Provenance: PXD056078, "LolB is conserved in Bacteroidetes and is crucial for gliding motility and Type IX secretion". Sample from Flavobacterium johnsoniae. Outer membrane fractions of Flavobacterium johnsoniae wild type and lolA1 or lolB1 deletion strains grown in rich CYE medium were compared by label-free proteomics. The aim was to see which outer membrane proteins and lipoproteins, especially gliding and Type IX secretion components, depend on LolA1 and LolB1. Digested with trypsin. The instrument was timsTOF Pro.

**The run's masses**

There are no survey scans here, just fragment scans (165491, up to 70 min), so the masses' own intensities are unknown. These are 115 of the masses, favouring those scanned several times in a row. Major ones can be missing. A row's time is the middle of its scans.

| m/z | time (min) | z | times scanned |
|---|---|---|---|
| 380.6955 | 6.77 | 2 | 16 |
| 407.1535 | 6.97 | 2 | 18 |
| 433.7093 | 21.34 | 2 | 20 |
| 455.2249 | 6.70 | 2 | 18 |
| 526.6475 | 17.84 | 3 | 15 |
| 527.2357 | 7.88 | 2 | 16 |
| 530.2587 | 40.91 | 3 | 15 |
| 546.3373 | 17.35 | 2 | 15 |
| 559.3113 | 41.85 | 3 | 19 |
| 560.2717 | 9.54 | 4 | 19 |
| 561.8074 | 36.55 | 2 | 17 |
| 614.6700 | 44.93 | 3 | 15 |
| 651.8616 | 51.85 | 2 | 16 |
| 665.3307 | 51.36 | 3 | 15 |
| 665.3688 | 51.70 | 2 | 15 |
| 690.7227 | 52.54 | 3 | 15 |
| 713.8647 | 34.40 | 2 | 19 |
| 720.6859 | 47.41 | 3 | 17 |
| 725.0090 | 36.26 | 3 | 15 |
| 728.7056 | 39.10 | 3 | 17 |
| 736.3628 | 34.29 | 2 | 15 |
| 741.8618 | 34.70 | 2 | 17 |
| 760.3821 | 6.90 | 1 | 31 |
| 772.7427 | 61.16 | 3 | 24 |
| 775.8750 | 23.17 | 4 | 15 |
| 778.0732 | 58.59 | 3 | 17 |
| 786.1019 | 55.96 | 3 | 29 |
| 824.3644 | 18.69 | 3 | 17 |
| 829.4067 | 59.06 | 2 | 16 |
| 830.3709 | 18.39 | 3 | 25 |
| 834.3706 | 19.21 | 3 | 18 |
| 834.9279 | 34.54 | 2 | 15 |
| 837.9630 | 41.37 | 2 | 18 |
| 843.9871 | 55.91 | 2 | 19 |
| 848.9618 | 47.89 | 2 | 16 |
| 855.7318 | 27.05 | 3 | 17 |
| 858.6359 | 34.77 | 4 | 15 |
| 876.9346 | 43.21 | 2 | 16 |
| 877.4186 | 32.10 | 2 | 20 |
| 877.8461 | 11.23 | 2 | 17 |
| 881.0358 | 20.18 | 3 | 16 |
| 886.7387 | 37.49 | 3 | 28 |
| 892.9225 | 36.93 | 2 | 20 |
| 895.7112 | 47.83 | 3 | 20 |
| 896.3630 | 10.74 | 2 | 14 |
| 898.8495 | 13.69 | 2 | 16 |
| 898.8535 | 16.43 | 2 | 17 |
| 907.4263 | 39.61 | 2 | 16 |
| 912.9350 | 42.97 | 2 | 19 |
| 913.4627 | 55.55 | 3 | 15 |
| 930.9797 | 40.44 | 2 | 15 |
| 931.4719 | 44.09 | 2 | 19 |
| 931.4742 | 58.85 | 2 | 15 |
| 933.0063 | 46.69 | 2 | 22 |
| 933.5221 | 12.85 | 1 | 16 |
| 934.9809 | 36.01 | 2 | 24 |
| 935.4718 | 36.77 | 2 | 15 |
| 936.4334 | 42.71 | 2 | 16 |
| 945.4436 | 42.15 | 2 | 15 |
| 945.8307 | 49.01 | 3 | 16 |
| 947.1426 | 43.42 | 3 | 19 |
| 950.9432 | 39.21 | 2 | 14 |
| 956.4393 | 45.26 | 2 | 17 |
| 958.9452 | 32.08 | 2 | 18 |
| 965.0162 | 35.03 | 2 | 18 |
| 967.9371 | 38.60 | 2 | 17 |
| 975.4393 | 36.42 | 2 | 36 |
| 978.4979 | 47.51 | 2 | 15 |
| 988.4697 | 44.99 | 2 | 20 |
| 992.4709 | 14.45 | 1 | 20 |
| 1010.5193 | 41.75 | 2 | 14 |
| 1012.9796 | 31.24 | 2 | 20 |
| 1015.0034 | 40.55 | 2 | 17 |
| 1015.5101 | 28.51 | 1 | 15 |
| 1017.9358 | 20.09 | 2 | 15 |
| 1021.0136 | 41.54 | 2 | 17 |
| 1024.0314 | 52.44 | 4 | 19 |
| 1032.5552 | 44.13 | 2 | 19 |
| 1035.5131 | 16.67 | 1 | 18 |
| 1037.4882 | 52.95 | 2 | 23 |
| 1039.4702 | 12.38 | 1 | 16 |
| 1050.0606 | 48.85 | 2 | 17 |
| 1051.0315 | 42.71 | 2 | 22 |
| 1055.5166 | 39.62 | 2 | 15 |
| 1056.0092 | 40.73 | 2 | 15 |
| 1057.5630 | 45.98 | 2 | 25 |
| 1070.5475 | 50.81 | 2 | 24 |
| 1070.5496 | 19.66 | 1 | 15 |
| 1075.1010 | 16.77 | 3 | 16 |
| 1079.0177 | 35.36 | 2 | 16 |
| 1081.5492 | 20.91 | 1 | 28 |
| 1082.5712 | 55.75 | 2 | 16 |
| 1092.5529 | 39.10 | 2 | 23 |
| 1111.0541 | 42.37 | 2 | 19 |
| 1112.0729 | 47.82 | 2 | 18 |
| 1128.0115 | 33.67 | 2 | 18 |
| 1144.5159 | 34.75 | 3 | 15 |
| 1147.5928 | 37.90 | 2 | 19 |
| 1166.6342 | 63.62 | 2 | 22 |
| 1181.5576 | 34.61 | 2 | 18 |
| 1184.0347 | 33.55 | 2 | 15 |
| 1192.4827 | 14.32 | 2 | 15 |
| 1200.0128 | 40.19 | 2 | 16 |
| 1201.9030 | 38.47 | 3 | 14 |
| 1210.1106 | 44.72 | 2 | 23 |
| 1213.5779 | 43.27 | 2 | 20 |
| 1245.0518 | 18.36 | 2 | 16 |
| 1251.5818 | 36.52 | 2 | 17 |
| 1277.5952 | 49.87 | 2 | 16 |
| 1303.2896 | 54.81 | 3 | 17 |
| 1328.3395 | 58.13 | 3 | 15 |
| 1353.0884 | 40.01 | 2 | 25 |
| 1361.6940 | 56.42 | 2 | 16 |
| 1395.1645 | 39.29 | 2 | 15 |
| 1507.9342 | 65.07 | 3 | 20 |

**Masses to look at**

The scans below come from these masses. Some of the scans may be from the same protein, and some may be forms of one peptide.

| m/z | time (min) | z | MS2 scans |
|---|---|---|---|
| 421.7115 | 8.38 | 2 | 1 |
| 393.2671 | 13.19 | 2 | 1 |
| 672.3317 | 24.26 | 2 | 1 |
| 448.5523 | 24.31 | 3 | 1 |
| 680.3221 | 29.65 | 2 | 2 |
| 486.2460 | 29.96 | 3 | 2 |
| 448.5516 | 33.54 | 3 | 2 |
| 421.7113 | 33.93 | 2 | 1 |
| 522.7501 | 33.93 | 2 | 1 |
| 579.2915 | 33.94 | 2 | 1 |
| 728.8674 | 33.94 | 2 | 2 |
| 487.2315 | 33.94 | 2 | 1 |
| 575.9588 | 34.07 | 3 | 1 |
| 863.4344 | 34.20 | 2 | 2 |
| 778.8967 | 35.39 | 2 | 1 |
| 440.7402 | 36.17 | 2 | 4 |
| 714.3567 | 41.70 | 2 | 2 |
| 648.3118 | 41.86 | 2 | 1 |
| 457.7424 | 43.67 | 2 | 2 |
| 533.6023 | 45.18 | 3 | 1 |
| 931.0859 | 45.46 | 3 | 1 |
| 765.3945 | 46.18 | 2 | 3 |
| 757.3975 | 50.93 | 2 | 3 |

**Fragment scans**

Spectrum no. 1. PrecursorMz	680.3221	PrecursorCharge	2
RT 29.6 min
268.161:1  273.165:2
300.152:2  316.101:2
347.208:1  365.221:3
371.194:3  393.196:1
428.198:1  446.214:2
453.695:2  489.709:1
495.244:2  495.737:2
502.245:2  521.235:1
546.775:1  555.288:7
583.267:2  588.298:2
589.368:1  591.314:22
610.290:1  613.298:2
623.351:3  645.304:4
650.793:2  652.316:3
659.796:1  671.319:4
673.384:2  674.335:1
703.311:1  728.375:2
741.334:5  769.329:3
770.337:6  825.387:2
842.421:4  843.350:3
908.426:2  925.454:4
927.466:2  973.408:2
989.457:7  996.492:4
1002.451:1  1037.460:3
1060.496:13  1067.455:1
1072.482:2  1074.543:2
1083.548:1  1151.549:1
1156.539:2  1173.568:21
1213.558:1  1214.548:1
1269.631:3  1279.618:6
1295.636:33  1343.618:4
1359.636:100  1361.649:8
Proposed peptide: ADLAM(ox)NHPEAFK [confident, 99%]
What each peak is:
y_3: 365.221
y_5: 591.314
y_6: 728.375
y_7: 842.421
y_8: 989.457
y_9: 1060.496
y_10: 1173.568
b_3: 300.152
b_4: 371.194
b_7: 769.329
y_3-H2O: 347.208
y_7-NH3: 825.387
y_8-CH4SO: 925.454
y_9-CH4SO: 996.492
y_10-NH3: 1156.539
b_9-NH3²⁺: 489.709
a_7: 741.334
p-H2O²⁺: 671.319
p: 1359.636

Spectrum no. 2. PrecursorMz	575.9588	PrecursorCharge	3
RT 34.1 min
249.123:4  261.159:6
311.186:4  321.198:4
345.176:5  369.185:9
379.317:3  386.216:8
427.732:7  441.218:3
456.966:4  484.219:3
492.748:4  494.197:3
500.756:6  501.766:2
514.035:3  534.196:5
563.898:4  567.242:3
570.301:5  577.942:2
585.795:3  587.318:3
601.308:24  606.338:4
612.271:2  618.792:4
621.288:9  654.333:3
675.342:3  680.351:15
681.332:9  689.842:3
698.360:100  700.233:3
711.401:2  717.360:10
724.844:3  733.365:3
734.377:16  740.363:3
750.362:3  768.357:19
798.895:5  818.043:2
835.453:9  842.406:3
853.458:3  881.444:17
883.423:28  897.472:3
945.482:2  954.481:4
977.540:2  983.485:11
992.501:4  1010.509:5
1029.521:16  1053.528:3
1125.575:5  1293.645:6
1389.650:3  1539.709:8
Proposed peptide: LFSKEEFFPNTPNR [confident, 99%]
What each peak is:
y_3: 386.216
y_5: 601.308
y_6: 698.360
y_8: 992.501
y_11²⁺: 689.842
y_12²⁺: 733.365
b_2: 261.159
b_6: 734.377
b_7: 881.444
b_7²⁺: 441.218
b_9: 1125.575
y_3-NH3: 369.185
y_6-H2O: 680.351
y_6-NH3: 681.332
y_12-NH3²⁺: 724.844
b_5-H2O: 587.318
b_8-H2O: 1010.509
int SKE: 345.176

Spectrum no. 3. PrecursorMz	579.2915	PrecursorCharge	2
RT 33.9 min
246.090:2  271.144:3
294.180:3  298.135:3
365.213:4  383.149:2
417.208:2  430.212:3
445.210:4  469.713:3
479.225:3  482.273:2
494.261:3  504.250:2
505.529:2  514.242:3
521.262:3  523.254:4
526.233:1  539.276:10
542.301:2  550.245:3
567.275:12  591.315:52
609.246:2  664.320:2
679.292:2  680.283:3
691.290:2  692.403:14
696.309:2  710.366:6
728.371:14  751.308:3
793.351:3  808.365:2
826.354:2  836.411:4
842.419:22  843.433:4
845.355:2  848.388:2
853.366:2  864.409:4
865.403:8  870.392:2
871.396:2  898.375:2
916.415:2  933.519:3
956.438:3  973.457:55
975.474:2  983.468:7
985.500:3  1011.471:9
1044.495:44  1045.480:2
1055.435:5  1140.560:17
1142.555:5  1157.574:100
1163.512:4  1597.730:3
Compared with scan 1, this peptide measures about 202.06 Da lighter. Recurring here: that scan's y_3, y_5, y_6 and y_7. Shifted by that mass: scan 1's b_7 to 567.275 (b_5 here).
Proposed peptide: LAMNHPEAFK [confident, 99%]
What each peak is:
y_2: 294.180
y_3: 365.213
y_4: 494.261
y_5: 591.315
y_6: 728.371
y_7: 842.419
y_8: 973.457
y_9: 1044.495
b_4: 430.212
b_5: 567.275
b_6: 664.320
b_7: 793.351
b_8: 864.409
b_9: 1011.471
y_6-H2O: 710.366
y_8-NH3: 956.438
y_9-NH3²⁺: 514.242
b_5-NH3: 550.245
a_5: 539.276
a_8: 836.411
p: 1157.574
int MN: 246.090
int MNH: 383.149
int PEAF: 445.210

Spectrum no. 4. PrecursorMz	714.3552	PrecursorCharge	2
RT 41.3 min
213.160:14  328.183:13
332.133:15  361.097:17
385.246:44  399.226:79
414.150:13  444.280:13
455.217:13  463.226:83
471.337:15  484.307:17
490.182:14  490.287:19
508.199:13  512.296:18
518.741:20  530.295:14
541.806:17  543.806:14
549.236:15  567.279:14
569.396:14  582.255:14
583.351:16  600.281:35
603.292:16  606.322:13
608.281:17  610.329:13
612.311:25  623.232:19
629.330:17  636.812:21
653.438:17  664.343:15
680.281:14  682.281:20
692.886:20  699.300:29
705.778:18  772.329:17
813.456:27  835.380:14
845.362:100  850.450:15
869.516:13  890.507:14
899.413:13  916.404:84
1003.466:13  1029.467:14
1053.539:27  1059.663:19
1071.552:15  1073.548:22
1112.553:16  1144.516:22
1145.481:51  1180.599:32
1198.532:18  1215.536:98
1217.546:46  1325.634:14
Proposed peptide: VLADLAMNHPEAF [confident, 99%]
What each peak is:
y_4: 463.226
y_5: 600.281
y_7: 845.362
y_8: 916.404
y_9: 1029.467
y_10: 1144.516
y_11: 1215.536
y_11²⁺: 608.281
b_2: 213.160
b_4: 399.226
b_6: 583.351
y_11-NH3: 1198.532

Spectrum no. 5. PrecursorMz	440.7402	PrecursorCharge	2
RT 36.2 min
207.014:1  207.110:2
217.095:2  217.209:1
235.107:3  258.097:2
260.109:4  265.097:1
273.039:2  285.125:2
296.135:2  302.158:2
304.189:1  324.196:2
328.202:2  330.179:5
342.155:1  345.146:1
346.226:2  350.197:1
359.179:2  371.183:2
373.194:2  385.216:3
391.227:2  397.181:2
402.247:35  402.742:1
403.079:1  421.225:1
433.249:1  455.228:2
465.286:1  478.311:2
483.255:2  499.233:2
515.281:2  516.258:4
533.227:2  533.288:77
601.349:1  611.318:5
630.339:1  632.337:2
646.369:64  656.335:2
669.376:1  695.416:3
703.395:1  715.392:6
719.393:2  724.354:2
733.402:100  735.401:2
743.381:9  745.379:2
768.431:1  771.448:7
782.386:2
Proposed peptide: FSLMGAVR [confident, 99%]
What each peak is:
y_4: 402.247
y_5: 533.288
y_6: 646.369
y_7: 733.402
b_2: 235.107
y_3-NH3: 328.202
y_4-NH3: 385.216
y_5-NH3: 516.258
y_7-H2O: 715.392
b_2-H2O: 217.095
b_3-H2O: 330.179
a_2: 207.110

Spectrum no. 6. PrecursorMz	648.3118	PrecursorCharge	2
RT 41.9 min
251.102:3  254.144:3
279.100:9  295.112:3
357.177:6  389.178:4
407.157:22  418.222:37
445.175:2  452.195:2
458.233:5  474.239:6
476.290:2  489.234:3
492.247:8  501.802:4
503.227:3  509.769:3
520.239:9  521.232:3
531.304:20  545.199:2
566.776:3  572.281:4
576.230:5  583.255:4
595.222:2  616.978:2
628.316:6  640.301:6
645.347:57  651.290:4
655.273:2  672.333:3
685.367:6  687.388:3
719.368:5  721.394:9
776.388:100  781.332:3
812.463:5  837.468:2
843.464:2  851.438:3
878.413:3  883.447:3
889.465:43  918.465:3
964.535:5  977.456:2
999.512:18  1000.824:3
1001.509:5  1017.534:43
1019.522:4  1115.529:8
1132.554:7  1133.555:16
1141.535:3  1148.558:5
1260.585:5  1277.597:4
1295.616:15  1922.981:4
Proposed peptide: YDQLMNLGWR [confident, 99%]
What each peak is:
y_3: 418.222
y_4: 531.304
y_5: 645.347
y_6: 776.388
y_7: 889.465
y_8: 1017.534
y_9: 1132.554
y_9²⁺: 566.776
b_2: 279.100
b_3: 407.157
b_4: 520.239
b_5: 651.290
b_7: 878.413
y_5-NH3: 628.316
y_9-NH3: 1115.529
a_2: 251.102
a_4: 492.247
p: 1295.616
int DQL: 357.177

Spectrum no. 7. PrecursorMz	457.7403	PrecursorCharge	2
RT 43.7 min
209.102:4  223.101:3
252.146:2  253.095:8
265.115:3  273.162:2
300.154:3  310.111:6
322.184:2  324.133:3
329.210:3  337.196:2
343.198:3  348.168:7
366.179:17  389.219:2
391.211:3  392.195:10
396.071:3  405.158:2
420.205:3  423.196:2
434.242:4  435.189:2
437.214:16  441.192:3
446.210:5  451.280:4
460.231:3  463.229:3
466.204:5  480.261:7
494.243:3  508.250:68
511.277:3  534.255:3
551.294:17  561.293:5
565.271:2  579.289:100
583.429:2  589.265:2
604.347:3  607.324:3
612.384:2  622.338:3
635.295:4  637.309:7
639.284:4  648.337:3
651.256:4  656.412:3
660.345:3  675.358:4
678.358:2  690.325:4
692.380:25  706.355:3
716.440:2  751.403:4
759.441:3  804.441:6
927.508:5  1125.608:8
Proposed peptide: HDIAAALGF [confident, 99%]
What each peak is:
b_2: 253.095
b_3: 366.179
b_4: 437.214
b_5: 508.250
b_6: 579.289
b_7: 692.380
y_4-H2O: 389.219
b_3-H2O: 348.168
a_5: 480.261
a_6: 551.294
int DIA: 300.154

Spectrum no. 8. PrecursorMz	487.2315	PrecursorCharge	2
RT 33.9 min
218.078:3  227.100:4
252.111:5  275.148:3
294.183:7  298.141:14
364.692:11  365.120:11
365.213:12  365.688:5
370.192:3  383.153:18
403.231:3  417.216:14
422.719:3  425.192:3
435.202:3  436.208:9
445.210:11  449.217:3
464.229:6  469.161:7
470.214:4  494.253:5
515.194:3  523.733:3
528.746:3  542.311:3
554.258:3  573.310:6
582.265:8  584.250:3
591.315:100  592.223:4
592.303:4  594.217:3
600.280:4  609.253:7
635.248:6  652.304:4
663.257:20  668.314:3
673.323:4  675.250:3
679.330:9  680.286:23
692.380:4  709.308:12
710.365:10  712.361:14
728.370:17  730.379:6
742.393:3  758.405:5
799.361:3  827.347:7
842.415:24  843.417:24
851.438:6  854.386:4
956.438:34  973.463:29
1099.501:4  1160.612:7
Against scan 3, the neutral mass is about 184.12 Da lighter. Recurring here: scan 3's y_2, y_3, y_4, y_5, y_6 and y_7. Shifted by that mass: scan 3's b_5 to 383.153 (b_3 here), b_8 to 680.286 (b_6 here), b_9 to 827.347 (b_7 here).
Proposed peptide: MNHPEAFK [confident, 99%]
What each peak is:
y_2: 294.183
y_3: 365.213
y_4: 494.253
y_5: 591.315
y_6: 728.370
y_6²⁺: 364.692
y_7: 842.415
b_3: 383.153
b_5: 609.253
b_6: 680.286
b_7: 827.347
y_5-H2O: 573.310
y_6-H2O: 710.365
b_5-NH3: 592.223
b_6-NH3: 663.257
a_7: 799.361
p: 973.463
int NH: 252.111
int PEA: 298.141
int HPEA: 435.202
int PEAF: 445.210
y_7 13C: 843.417

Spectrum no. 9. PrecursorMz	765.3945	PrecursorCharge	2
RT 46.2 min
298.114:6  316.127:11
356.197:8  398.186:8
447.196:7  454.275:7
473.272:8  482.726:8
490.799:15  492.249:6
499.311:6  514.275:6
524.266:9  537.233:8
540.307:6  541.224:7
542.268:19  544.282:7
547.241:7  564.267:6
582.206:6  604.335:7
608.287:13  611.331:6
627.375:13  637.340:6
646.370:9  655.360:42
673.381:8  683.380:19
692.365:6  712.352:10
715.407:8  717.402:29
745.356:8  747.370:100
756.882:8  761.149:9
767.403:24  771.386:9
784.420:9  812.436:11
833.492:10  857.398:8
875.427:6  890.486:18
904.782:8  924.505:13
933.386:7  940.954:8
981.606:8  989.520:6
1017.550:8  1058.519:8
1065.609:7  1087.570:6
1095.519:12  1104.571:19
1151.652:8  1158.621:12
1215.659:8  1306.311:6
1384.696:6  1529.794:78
Proposed peptide: AGWGGLLQPLADGM(ox)K [probable, 90%]
What each peak is:
y_5: 537.233
y_7: 747.370
y_8: 875.427
y_11: 1158.621
y_12: 1215.659
b_6: 542.268
b_7: 655.360
y_13-NH3: 1384.696
y_13-H2O²⁺: 692.365
b_6-H2O: 524.266
b_7-H2O: 637.340
a_6: 514.275
p-NH3²⁺: 756.882

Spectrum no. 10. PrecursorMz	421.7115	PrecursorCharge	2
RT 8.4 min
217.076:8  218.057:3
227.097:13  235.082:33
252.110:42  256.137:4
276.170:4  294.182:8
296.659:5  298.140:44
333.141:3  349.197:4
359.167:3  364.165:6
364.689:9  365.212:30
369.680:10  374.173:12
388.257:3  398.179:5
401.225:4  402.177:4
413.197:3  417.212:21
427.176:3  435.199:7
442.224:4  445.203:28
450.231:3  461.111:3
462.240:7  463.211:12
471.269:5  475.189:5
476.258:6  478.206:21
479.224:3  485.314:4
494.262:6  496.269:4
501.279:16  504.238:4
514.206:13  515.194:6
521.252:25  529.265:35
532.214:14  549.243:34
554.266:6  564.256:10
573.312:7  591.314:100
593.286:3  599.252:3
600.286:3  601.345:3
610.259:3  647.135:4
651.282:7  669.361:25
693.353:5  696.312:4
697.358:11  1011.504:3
Relative to scan 8, the neutral mass is about 131.04 Da lighter. Recurring here: that scan's y_2, y_4, y_5 and y_6²⁺. Moved by the same mass: that scan's b_3 to 252.110 (b_2 here), b_5 to 478.206 (b_4 here), b_6 to 549.243 (b_5 here), b_7 to 696.312 (b_6 here).
Proposed peptide: NHPEAFK [confident, 99%]
What each peak is:
y_2: 294.182
y_4: 494.262
y_5: 591.314
y_6²⁺: 364.689
b_2: 252.110
b_4: 478.206
b_5: 549.243
b_6: 696.312
y_2-H2O: 276.170
b_2-NH3: 235.082
b_5-NH3: 532.214
a_5: 521.252
p-NH3²⁺: 413.197
int PEA: 298.140
int HPE: 364.165
int HPEA: 435.199

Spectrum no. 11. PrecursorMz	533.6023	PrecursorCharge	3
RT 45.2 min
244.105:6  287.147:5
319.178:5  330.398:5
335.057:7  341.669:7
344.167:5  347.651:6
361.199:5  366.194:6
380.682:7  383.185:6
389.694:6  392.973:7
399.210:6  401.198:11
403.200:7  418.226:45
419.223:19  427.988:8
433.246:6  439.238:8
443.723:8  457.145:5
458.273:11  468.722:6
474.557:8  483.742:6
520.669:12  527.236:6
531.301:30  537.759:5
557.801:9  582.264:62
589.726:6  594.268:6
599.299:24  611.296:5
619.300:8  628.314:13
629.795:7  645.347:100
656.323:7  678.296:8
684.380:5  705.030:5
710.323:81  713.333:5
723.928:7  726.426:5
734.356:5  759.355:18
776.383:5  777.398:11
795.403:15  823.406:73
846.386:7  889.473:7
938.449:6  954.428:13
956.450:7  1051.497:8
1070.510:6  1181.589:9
Compared with scan 6, this peptide measures about 303.18 Da heavier. Recurring here: that scan's y_3, y_4, y_5, y_6 and y_7. Shifted by that mass: that scan's b_2 to 582.264 (b_4 here), b_3 to 710.323 (b_5 here), b_4 to 823.406 (b_6 here), b_7 to 1181.589 (b_9 here).
Proposed peptide: FRYDQLMNLGWR [confident, 99%]
What each peak is:
y_2: 361.199
y_3: 418.226
y_4: 531.301
y_5: 645.347
y_6: 776.383
y_7: 889.473
b_4: 582.264
b_5: 710.323
b_6: 823.406
b_9: 1181.589
y_2-NH3: 344.167
y_3-NH3: 401.198
y_5-NH3: 628.314
y_6-NH3: 759.355
b_2-NH3: 287.147
b_6-H2O²⁺: 403.200
b_7-H2O²⁺: 468.722
b_10-NH3²⁺: 611.296
a_3: 439.238

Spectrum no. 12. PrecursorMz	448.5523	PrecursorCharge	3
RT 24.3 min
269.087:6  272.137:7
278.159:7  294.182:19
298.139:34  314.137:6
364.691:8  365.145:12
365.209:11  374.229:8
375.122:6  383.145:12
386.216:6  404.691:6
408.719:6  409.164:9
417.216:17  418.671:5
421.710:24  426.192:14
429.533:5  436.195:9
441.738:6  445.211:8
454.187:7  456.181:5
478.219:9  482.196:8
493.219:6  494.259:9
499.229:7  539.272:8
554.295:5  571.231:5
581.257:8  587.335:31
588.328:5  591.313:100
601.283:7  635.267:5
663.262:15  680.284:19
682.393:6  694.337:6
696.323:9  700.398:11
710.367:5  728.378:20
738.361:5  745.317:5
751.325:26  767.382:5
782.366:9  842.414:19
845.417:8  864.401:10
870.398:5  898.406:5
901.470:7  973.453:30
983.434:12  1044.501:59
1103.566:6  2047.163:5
Relative to scan 1, this peptide measures about 15.99 Da lighter. Recurring here: scan 1's y_5, y_6 and y_7. Shifted by that mass: that scan's y_8 to 973.453, y_9 to 1044.501.
Proposed peptide: ADLAMNHPEAFK [confident, 99%]
What each peak is:
y_2: 294.182
y_4: 494.259
y_5: 591.313
y_6: 728.378
y_6²⁺: 364.691
y_7: 842.414
y_7²⁺: 421.710
y_8: 973.453
y_9: 1044.501
y_6-H2O: 710.367
y_8-H2O²⁺: 478.219
int PEA: 298.139
int PEAF: 445.211
int AMNH: 454.187

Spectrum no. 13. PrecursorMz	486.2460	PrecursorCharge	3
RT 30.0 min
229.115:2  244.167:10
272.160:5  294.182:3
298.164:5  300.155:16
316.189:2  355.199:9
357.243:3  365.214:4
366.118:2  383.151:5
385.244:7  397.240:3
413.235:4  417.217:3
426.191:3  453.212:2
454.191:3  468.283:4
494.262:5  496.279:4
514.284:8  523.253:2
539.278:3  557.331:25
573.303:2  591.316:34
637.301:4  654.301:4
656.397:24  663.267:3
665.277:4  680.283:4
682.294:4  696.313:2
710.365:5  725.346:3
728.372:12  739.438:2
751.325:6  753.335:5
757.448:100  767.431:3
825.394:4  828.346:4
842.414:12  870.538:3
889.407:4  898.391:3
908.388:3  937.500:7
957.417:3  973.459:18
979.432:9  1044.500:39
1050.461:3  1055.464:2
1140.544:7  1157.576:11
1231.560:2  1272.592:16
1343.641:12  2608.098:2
Compared with scan 12, the neutral mass is about 113.08 Da heavier. Shared peaks include that scan's y_2, y_4, y_5, y_6, y_7, y_8 and y_9.
Proposed peptide: LADLAMNHPEAFK [confident, 99%]
What each peak is:
y_2: 294.182
y_3: 365.214
y_4: 494.262
y_5: 591.316
y_6: 728.372
y_7: 842.414
y_8: 973.459
y_9: 1044.500
y_10: 1157.576
y_11: 1272.592
y_12: 1343.641
b_3: 300.155
b_4: 413.235
y_5-H2O: 573.303
y_6-H2O: 710.365
y_7-NH3: 825.394
y_10-NH3: 1140.544
a_3: 272.160
a_4: 385.244
int MNH: 383.151

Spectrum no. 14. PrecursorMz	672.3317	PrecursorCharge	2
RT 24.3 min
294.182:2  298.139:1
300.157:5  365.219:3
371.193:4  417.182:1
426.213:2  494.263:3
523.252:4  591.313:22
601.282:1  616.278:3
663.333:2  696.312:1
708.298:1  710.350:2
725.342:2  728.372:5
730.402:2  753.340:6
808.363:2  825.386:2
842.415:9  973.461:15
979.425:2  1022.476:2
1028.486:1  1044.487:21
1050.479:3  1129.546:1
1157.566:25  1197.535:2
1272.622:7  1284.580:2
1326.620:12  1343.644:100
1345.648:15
The same neutral mass as scan 12, in a different charge state and at about the same time. Shared peaks include scan 12's y_2, y_4, y_5, y_6, y_7, y_8 and y_9.
Proposed peptide: ADLAMNHPEAFK [probable, 90%]
What each peak is:
y_2: 294.182
y_3: 365.219
y_4: 494.263
y_5: 591.313
y_6: 728.372
y_7: 842.415
y_8: 973.461
y_9: 1044.487
y_10: 1157.566
y_11: 1272.622
b_3: 300.157
b_4: 371.193
b_6: 616.278
b_7: 753.340
b_9: 979.425
b_10: 1050.479
b_11: 1197.535
y_6-H2O: 710.350
y_7-NH3: 825.386
b_8-NH3²⁺: 417.182
a_7: 725.342
a_10: 1022.476
p: 1343.644
int PEA: 298.139

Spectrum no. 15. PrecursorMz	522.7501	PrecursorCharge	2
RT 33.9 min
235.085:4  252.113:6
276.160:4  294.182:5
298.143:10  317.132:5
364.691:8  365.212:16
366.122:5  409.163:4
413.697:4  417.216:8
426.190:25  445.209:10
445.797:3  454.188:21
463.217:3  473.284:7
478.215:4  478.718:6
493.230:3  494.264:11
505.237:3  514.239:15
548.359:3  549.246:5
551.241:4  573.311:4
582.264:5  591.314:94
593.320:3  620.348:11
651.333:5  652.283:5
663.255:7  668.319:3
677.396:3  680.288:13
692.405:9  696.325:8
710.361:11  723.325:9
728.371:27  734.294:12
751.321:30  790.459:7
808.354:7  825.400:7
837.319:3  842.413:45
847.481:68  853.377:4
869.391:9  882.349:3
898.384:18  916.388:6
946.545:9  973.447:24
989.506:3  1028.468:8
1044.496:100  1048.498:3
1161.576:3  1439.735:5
Relative to scan 8, this peptide measures about 71.04 Da heavier. The peaks in common include that scan's y_2, y_3, y_4, y_5, y_6, y_6²⁺ and y_7. Moved by the same mass: that scan's b_3 to 454.188 (b_4 here), b_5 to 680.288 (b_6 here), b_6 to 751.321 (b_7 here), b_7 to 898.384 (b_8 here).
Proposed peptide: AMNHPEAFK [confident, 99%]
What each peak is:
y_2: 294.182
y_3: 365.212
y_4: 494.264
y_5: 591.314
y_6: 728.371
y_6²⁺: 364.691
y_7: 842.413
y_8: 973.447
b_3: 317.132
b_4: 454.188
b_5: 551.241
b_6: 680.288
b_7: 751.321
b_8: 898.384
y_5-H2O: 573.311
y_6-H2O: 710.361
y_7-NH3: 825.400
y_8-NH3²⁺: 478.718
b_6-NH3: 663.255
b_7-NH3: 734.294
a_4: 426.190
a_7: 723.325
p-NH3²⁺: 514.239
p: 1044.496
int PEA: 298.143
int PEAF: 445.209

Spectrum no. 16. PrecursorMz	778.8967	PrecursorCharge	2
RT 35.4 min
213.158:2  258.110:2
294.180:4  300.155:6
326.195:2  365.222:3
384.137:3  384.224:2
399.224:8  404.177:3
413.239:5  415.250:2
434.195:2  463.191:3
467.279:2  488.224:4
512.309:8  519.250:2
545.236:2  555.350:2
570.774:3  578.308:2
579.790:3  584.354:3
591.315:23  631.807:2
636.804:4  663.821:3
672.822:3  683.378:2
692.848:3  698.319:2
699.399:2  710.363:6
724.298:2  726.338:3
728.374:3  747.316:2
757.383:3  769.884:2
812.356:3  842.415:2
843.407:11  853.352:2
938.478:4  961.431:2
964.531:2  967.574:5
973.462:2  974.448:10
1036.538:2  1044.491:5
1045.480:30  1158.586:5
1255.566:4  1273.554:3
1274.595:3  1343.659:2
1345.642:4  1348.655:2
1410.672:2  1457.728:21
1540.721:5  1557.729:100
Relative to scan 13, the neutral mass is about 100.06 Da heavier. Shared peaks include scan 13's y_2, y_3, y_5 and y_6.
Proposed peptide: VLADLAMN(deam)HPEAFK [confident, 98%]
What each peak is:
y_2: 294.180
y_3: 365.222
y_5: 591.315
y_6: 728.374
y_7: 843.407
y_8: 974.448
y_9: 1045.480
y_10²⁺: 579.790
y_12²⁺: 672.822
y_13: 1457.728
b_2: 213.158
b_4: 399.224
b_5: 512.309
b_13: 1410.672
y_6-H2O: 710.363
y_10-H2O²⁺: 570.774
y_11-H2O: 1255.566
y_12-H2O²⁺: 663.821
p-H2O²⁺: 769.884
int LAD: 300.155
int MN(deam)H: 384.137
int LADL: 413.239

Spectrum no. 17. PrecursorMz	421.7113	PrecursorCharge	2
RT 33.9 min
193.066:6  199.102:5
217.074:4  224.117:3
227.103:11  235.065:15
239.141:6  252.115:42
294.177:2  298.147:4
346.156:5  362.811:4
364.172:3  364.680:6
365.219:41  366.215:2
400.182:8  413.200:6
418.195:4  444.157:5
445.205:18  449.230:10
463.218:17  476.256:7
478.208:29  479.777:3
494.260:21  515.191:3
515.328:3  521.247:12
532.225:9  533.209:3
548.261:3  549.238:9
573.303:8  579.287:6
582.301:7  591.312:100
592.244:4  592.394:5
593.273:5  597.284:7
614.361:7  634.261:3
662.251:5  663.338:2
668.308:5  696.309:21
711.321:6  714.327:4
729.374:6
Same precursor as scan 10, but 26 min later. The peaks in common include that scan's b_4, b_5, b_6, y_2, y_4 and y_5.
Proposed peptide: NHPEAFK [probable, 95%]
What each peak is:
y_2: 294.177
y_3: 365.219
y_4: 494.260
y_5: 591.312
b_4: 478.208
b_5: 549.238
b_6: 696.309
y_4-H2O: 476.256
y_5-H2O: 573.303
b_5-NH3: 532.225
a_2: 224.117
a_5: 521.247
p-NH3²⁺: 413.200
int PE: 227.103
int PEAF: 445.205

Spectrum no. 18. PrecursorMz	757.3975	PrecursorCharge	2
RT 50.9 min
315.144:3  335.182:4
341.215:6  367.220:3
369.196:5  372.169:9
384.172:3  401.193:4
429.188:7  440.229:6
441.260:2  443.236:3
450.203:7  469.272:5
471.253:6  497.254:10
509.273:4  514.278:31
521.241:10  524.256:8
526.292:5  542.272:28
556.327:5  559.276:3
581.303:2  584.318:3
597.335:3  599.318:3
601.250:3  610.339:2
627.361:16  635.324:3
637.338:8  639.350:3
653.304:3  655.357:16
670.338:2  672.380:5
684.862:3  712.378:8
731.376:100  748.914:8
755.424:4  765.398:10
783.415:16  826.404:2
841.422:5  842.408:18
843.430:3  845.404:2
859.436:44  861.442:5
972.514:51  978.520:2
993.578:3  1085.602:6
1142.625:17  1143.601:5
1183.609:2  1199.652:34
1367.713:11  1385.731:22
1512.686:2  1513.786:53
Compared with scan 9, the neutral mass is about 15.99 Da lighter. Recurring here: that scan's b_6 and b_7. Shifted by that mass: scan 9's y_5 to 521.241, y_7 to 731.376, y_8 to 859.436, y_11 to 1142.625, y_12 to 1199.652.
Proposed peptide: AGWGGLLQPLADGMK [confident, 99%]
What each peak is:
y_4: 450.203
y_5: 521.241
y_7: 731.376
y_8: 859.436
y_9: 972.514
y_10: 1085.602
y_11: 1142.625
y_12: 1199.652
y_13: 1385.731
b_3: 315.144
b_4: 372.169
b_5: 429.188
b_6: 542.272
b_7: 655.357
b_8: 783.415
y_8-H2O: 841.422
y_8-NH3: 842.408
y_13-H2O: 1367.713
b_8-H2O: 765.398
a_5: 401.193
a_6: 514.278
a_7: 627.361
a_8: 755.424
p: 1513.786

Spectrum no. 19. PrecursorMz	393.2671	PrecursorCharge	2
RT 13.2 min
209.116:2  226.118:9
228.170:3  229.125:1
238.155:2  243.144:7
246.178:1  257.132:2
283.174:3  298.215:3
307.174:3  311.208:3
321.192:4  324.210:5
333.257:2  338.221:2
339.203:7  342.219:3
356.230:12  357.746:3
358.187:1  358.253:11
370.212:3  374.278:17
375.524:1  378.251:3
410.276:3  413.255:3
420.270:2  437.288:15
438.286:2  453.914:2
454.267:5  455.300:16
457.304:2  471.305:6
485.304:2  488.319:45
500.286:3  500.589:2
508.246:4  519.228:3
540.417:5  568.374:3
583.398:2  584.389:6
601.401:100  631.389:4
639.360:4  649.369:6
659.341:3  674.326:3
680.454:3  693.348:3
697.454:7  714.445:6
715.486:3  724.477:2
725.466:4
Proposed peptide: AILNKVK [likely, 75%]
What each peak is:
y_2: 246.178
y_3: 374.278
y_4: 488.319
y_5: 601.401
y_6²⁺: 357.746
b_3: 298.215
y_2-H2O: 228.170
y_6-NH3: 697.454
b_6-H2O²⁺: 311.208
int NK: 243.144
int LNK: 356.230
int LNKV: 455.300

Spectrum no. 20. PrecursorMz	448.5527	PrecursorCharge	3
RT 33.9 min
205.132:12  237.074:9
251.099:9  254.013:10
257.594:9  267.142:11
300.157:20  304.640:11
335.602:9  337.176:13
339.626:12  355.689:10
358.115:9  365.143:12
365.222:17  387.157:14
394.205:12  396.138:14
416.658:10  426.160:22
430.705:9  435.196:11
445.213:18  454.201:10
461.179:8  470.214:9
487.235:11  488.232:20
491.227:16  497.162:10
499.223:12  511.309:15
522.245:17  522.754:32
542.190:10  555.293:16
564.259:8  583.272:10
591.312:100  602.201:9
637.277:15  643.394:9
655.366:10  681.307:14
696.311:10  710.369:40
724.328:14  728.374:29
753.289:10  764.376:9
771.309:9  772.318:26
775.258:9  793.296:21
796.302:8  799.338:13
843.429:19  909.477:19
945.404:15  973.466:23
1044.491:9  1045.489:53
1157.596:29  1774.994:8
The same precursor as scan 12, but 10 min later. The peaks in common include that scan's y_5, y_6, y_8 and y_9.
Proposed peptide: ADLAMNHPEAFK [confident, 99%]
What each peak is:
y_3: 365.222
y_5: 591.312
y_6: 728.374
y_8: 973.466
y_8²⁺: 487.235
y_9: 1044.491
y_9²⁺: 522.754
y_10: 1157.596
b_3: 300.157
y_6-H2O: 710.369
y_6-H2O²⁺: 355.689
int PEAF: 445.213

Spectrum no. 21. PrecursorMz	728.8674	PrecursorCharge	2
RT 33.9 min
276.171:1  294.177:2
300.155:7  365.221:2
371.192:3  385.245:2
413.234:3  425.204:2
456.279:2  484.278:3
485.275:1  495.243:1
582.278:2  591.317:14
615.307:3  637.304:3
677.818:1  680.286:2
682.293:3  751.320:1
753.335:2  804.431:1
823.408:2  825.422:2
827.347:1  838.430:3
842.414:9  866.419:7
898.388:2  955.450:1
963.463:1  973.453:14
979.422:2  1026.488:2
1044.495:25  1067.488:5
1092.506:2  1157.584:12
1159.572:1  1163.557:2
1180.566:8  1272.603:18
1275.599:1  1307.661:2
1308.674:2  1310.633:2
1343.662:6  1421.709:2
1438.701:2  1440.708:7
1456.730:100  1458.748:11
Same neutral mass as scan 13, at another charge, but 4 min later. Shared peaks include that scan's y_3, y_5, y_7, y_8, y_9, y_10, y_11 and y_12.
Proposed peptide: LADLAMNHPEAFK [confident, 99%]
What each peak is:
y_2: 294.177
y_3: 365.221
y_5: 591.317
y_7: 842.414
y_8: 973.453
y_9: 1044.495
y_10: 1157.584
y_11: 1272.603
y_12: 1343.662
b_3: 300.155
b_4: 413.234
b_5: 484.278
b_6: 615.307
b_8: 866.419
b_9: 963.463
b_10: 1092.506
b_11: 1163.557
b_11²⁺: 582.278
b_12: 1310.633
y_2-H2O: 276.171
y_8-H2O: 955.450
y_9-H2O: 1026.488
b_8-NH3²⁺: 425.204
a_4: 385.245
a_5: 456.279
p: 1456.730
int ADLA: 371.192

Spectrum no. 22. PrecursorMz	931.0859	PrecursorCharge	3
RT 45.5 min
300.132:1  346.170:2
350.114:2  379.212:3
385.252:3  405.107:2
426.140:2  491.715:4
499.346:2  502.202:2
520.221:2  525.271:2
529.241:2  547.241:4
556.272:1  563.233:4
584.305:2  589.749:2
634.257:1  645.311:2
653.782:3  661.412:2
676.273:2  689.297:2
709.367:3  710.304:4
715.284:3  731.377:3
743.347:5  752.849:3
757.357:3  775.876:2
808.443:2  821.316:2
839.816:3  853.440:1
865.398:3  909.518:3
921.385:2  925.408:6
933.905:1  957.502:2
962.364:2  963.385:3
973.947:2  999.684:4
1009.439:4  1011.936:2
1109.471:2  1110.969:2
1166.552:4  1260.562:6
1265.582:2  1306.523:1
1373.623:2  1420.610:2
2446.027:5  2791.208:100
Proposed peptide: TPFDLAEC(cam)ENELIGGYHTEYSSMK [probable, 90%]
What each peak is:
y_8²⁺: 491.715
y_13²⁺: 743.347
y_17²⁺: 1009.439
y_19²⁺: 1109.471
y_21: 2446.027
b_3: 346.170
b_6: 645.311
b_11: 1306.523
b_17²⁺: 973.947
b_5-H2O: 556.272
p-NH3³⁺: 925.408
p: 2791.208

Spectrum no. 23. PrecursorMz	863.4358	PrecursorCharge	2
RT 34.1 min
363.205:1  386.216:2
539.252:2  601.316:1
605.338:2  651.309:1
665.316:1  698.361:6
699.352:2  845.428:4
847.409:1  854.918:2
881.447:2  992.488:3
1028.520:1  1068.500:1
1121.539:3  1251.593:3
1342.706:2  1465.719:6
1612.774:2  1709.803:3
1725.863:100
Same neutral mass as scan 2, at another charge and at about the same time. Shared peaks include that scan's b_7, y_3, y_5, y_6 and y_8.
Proposed peptide: LFSKEEFFPNTPNR [confident, 99%]
What each peak is:
y_3: 386.216
y_5: 601.316
y_6: 698.361
y_7: 845.428
y_8: 992.488
y_9: 1121.539
y_12: 1465.719
y_13: 1612.774
b_5: 605.338
b_7: 881.447
b_8: 1028.520
p-NH3²⁺: 854.918
p: 1725.863
int FSK: 363.205

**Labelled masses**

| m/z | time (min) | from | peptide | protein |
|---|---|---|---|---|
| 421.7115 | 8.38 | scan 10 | NHPEAFK | rplT |
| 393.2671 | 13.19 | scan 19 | AILNKVK (uncertain) | rplT, if the peptide is right |
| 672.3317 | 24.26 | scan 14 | ADLAMNHPEAFK | rplT |
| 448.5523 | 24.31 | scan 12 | ADLAMNHPEAFK | rplT |
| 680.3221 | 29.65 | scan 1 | ADLAM(ox)NHPEAFK | rplT |
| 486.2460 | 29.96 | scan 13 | LADLAMNHPEAFK | rplT |
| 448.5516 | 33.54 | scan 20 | ADLAMNHPEAFK | rplT |
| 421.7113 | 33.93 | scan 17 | NHPEAFK | rplT |
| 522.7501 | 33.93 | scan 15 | AMNHPEAFK | rplT |
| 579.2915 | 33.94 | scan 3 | LAMNHPEAFK | rplT |
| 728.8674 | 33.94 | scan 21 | LADLAMNHPEAFK | rplT |
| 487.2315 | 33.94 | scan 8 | MNHPEAFK | rplT |
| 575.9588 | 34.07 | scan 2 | LFSKEEFFPNTPNR | nuoH |
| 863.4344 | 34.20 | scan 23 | LFSKEEFFPNTPNR | nuoH |
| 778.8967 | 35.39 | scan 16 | VLADLAMN(deam)HPEAFK | rplT |
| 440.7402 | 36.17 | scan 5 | FSLMGAVR | nuoH |
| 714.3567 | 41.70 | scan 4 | VLADLAMNHPEAF | rplT |
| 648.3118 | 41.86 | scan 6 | YDQLMNLGWR | nuoH |
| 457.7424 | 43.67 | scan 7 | HDIAAALGF | nuoH |
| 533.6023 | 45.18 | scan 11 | FRYDQLMNLGWR | nuoH |
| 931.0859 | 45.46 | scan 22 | TPFDLAEC(cam)ENELIGGYHTEYSSMK | nuoH |
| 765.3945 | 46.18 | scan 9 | AGWGGLLQPLADGM(ox)K | nuoH |
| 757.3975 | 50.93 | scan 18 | AGWGGLLQPLADGMK | nuoH |

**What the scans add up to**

- Scans 1, 3, 4, 8, 10, 12, 13, 14, 15, 16, 17, 20 and 21: 8 peptides of Large ribosomal subunit protein bL20 (rplT, A5FP04). These scans cover residues 94-107 of its 114 residues. Scan 19 may belong here too.
- Scans 2, 5, 6, 7, 9, 11, 18, 22 and 23: 7 peptides of NADH-quinone oxidoreductase subunit H (nuoH, A5FKK0). These scans cover residues 47-75, 145-152, 215-238, 311-322 and 342-350 of its 350 residues.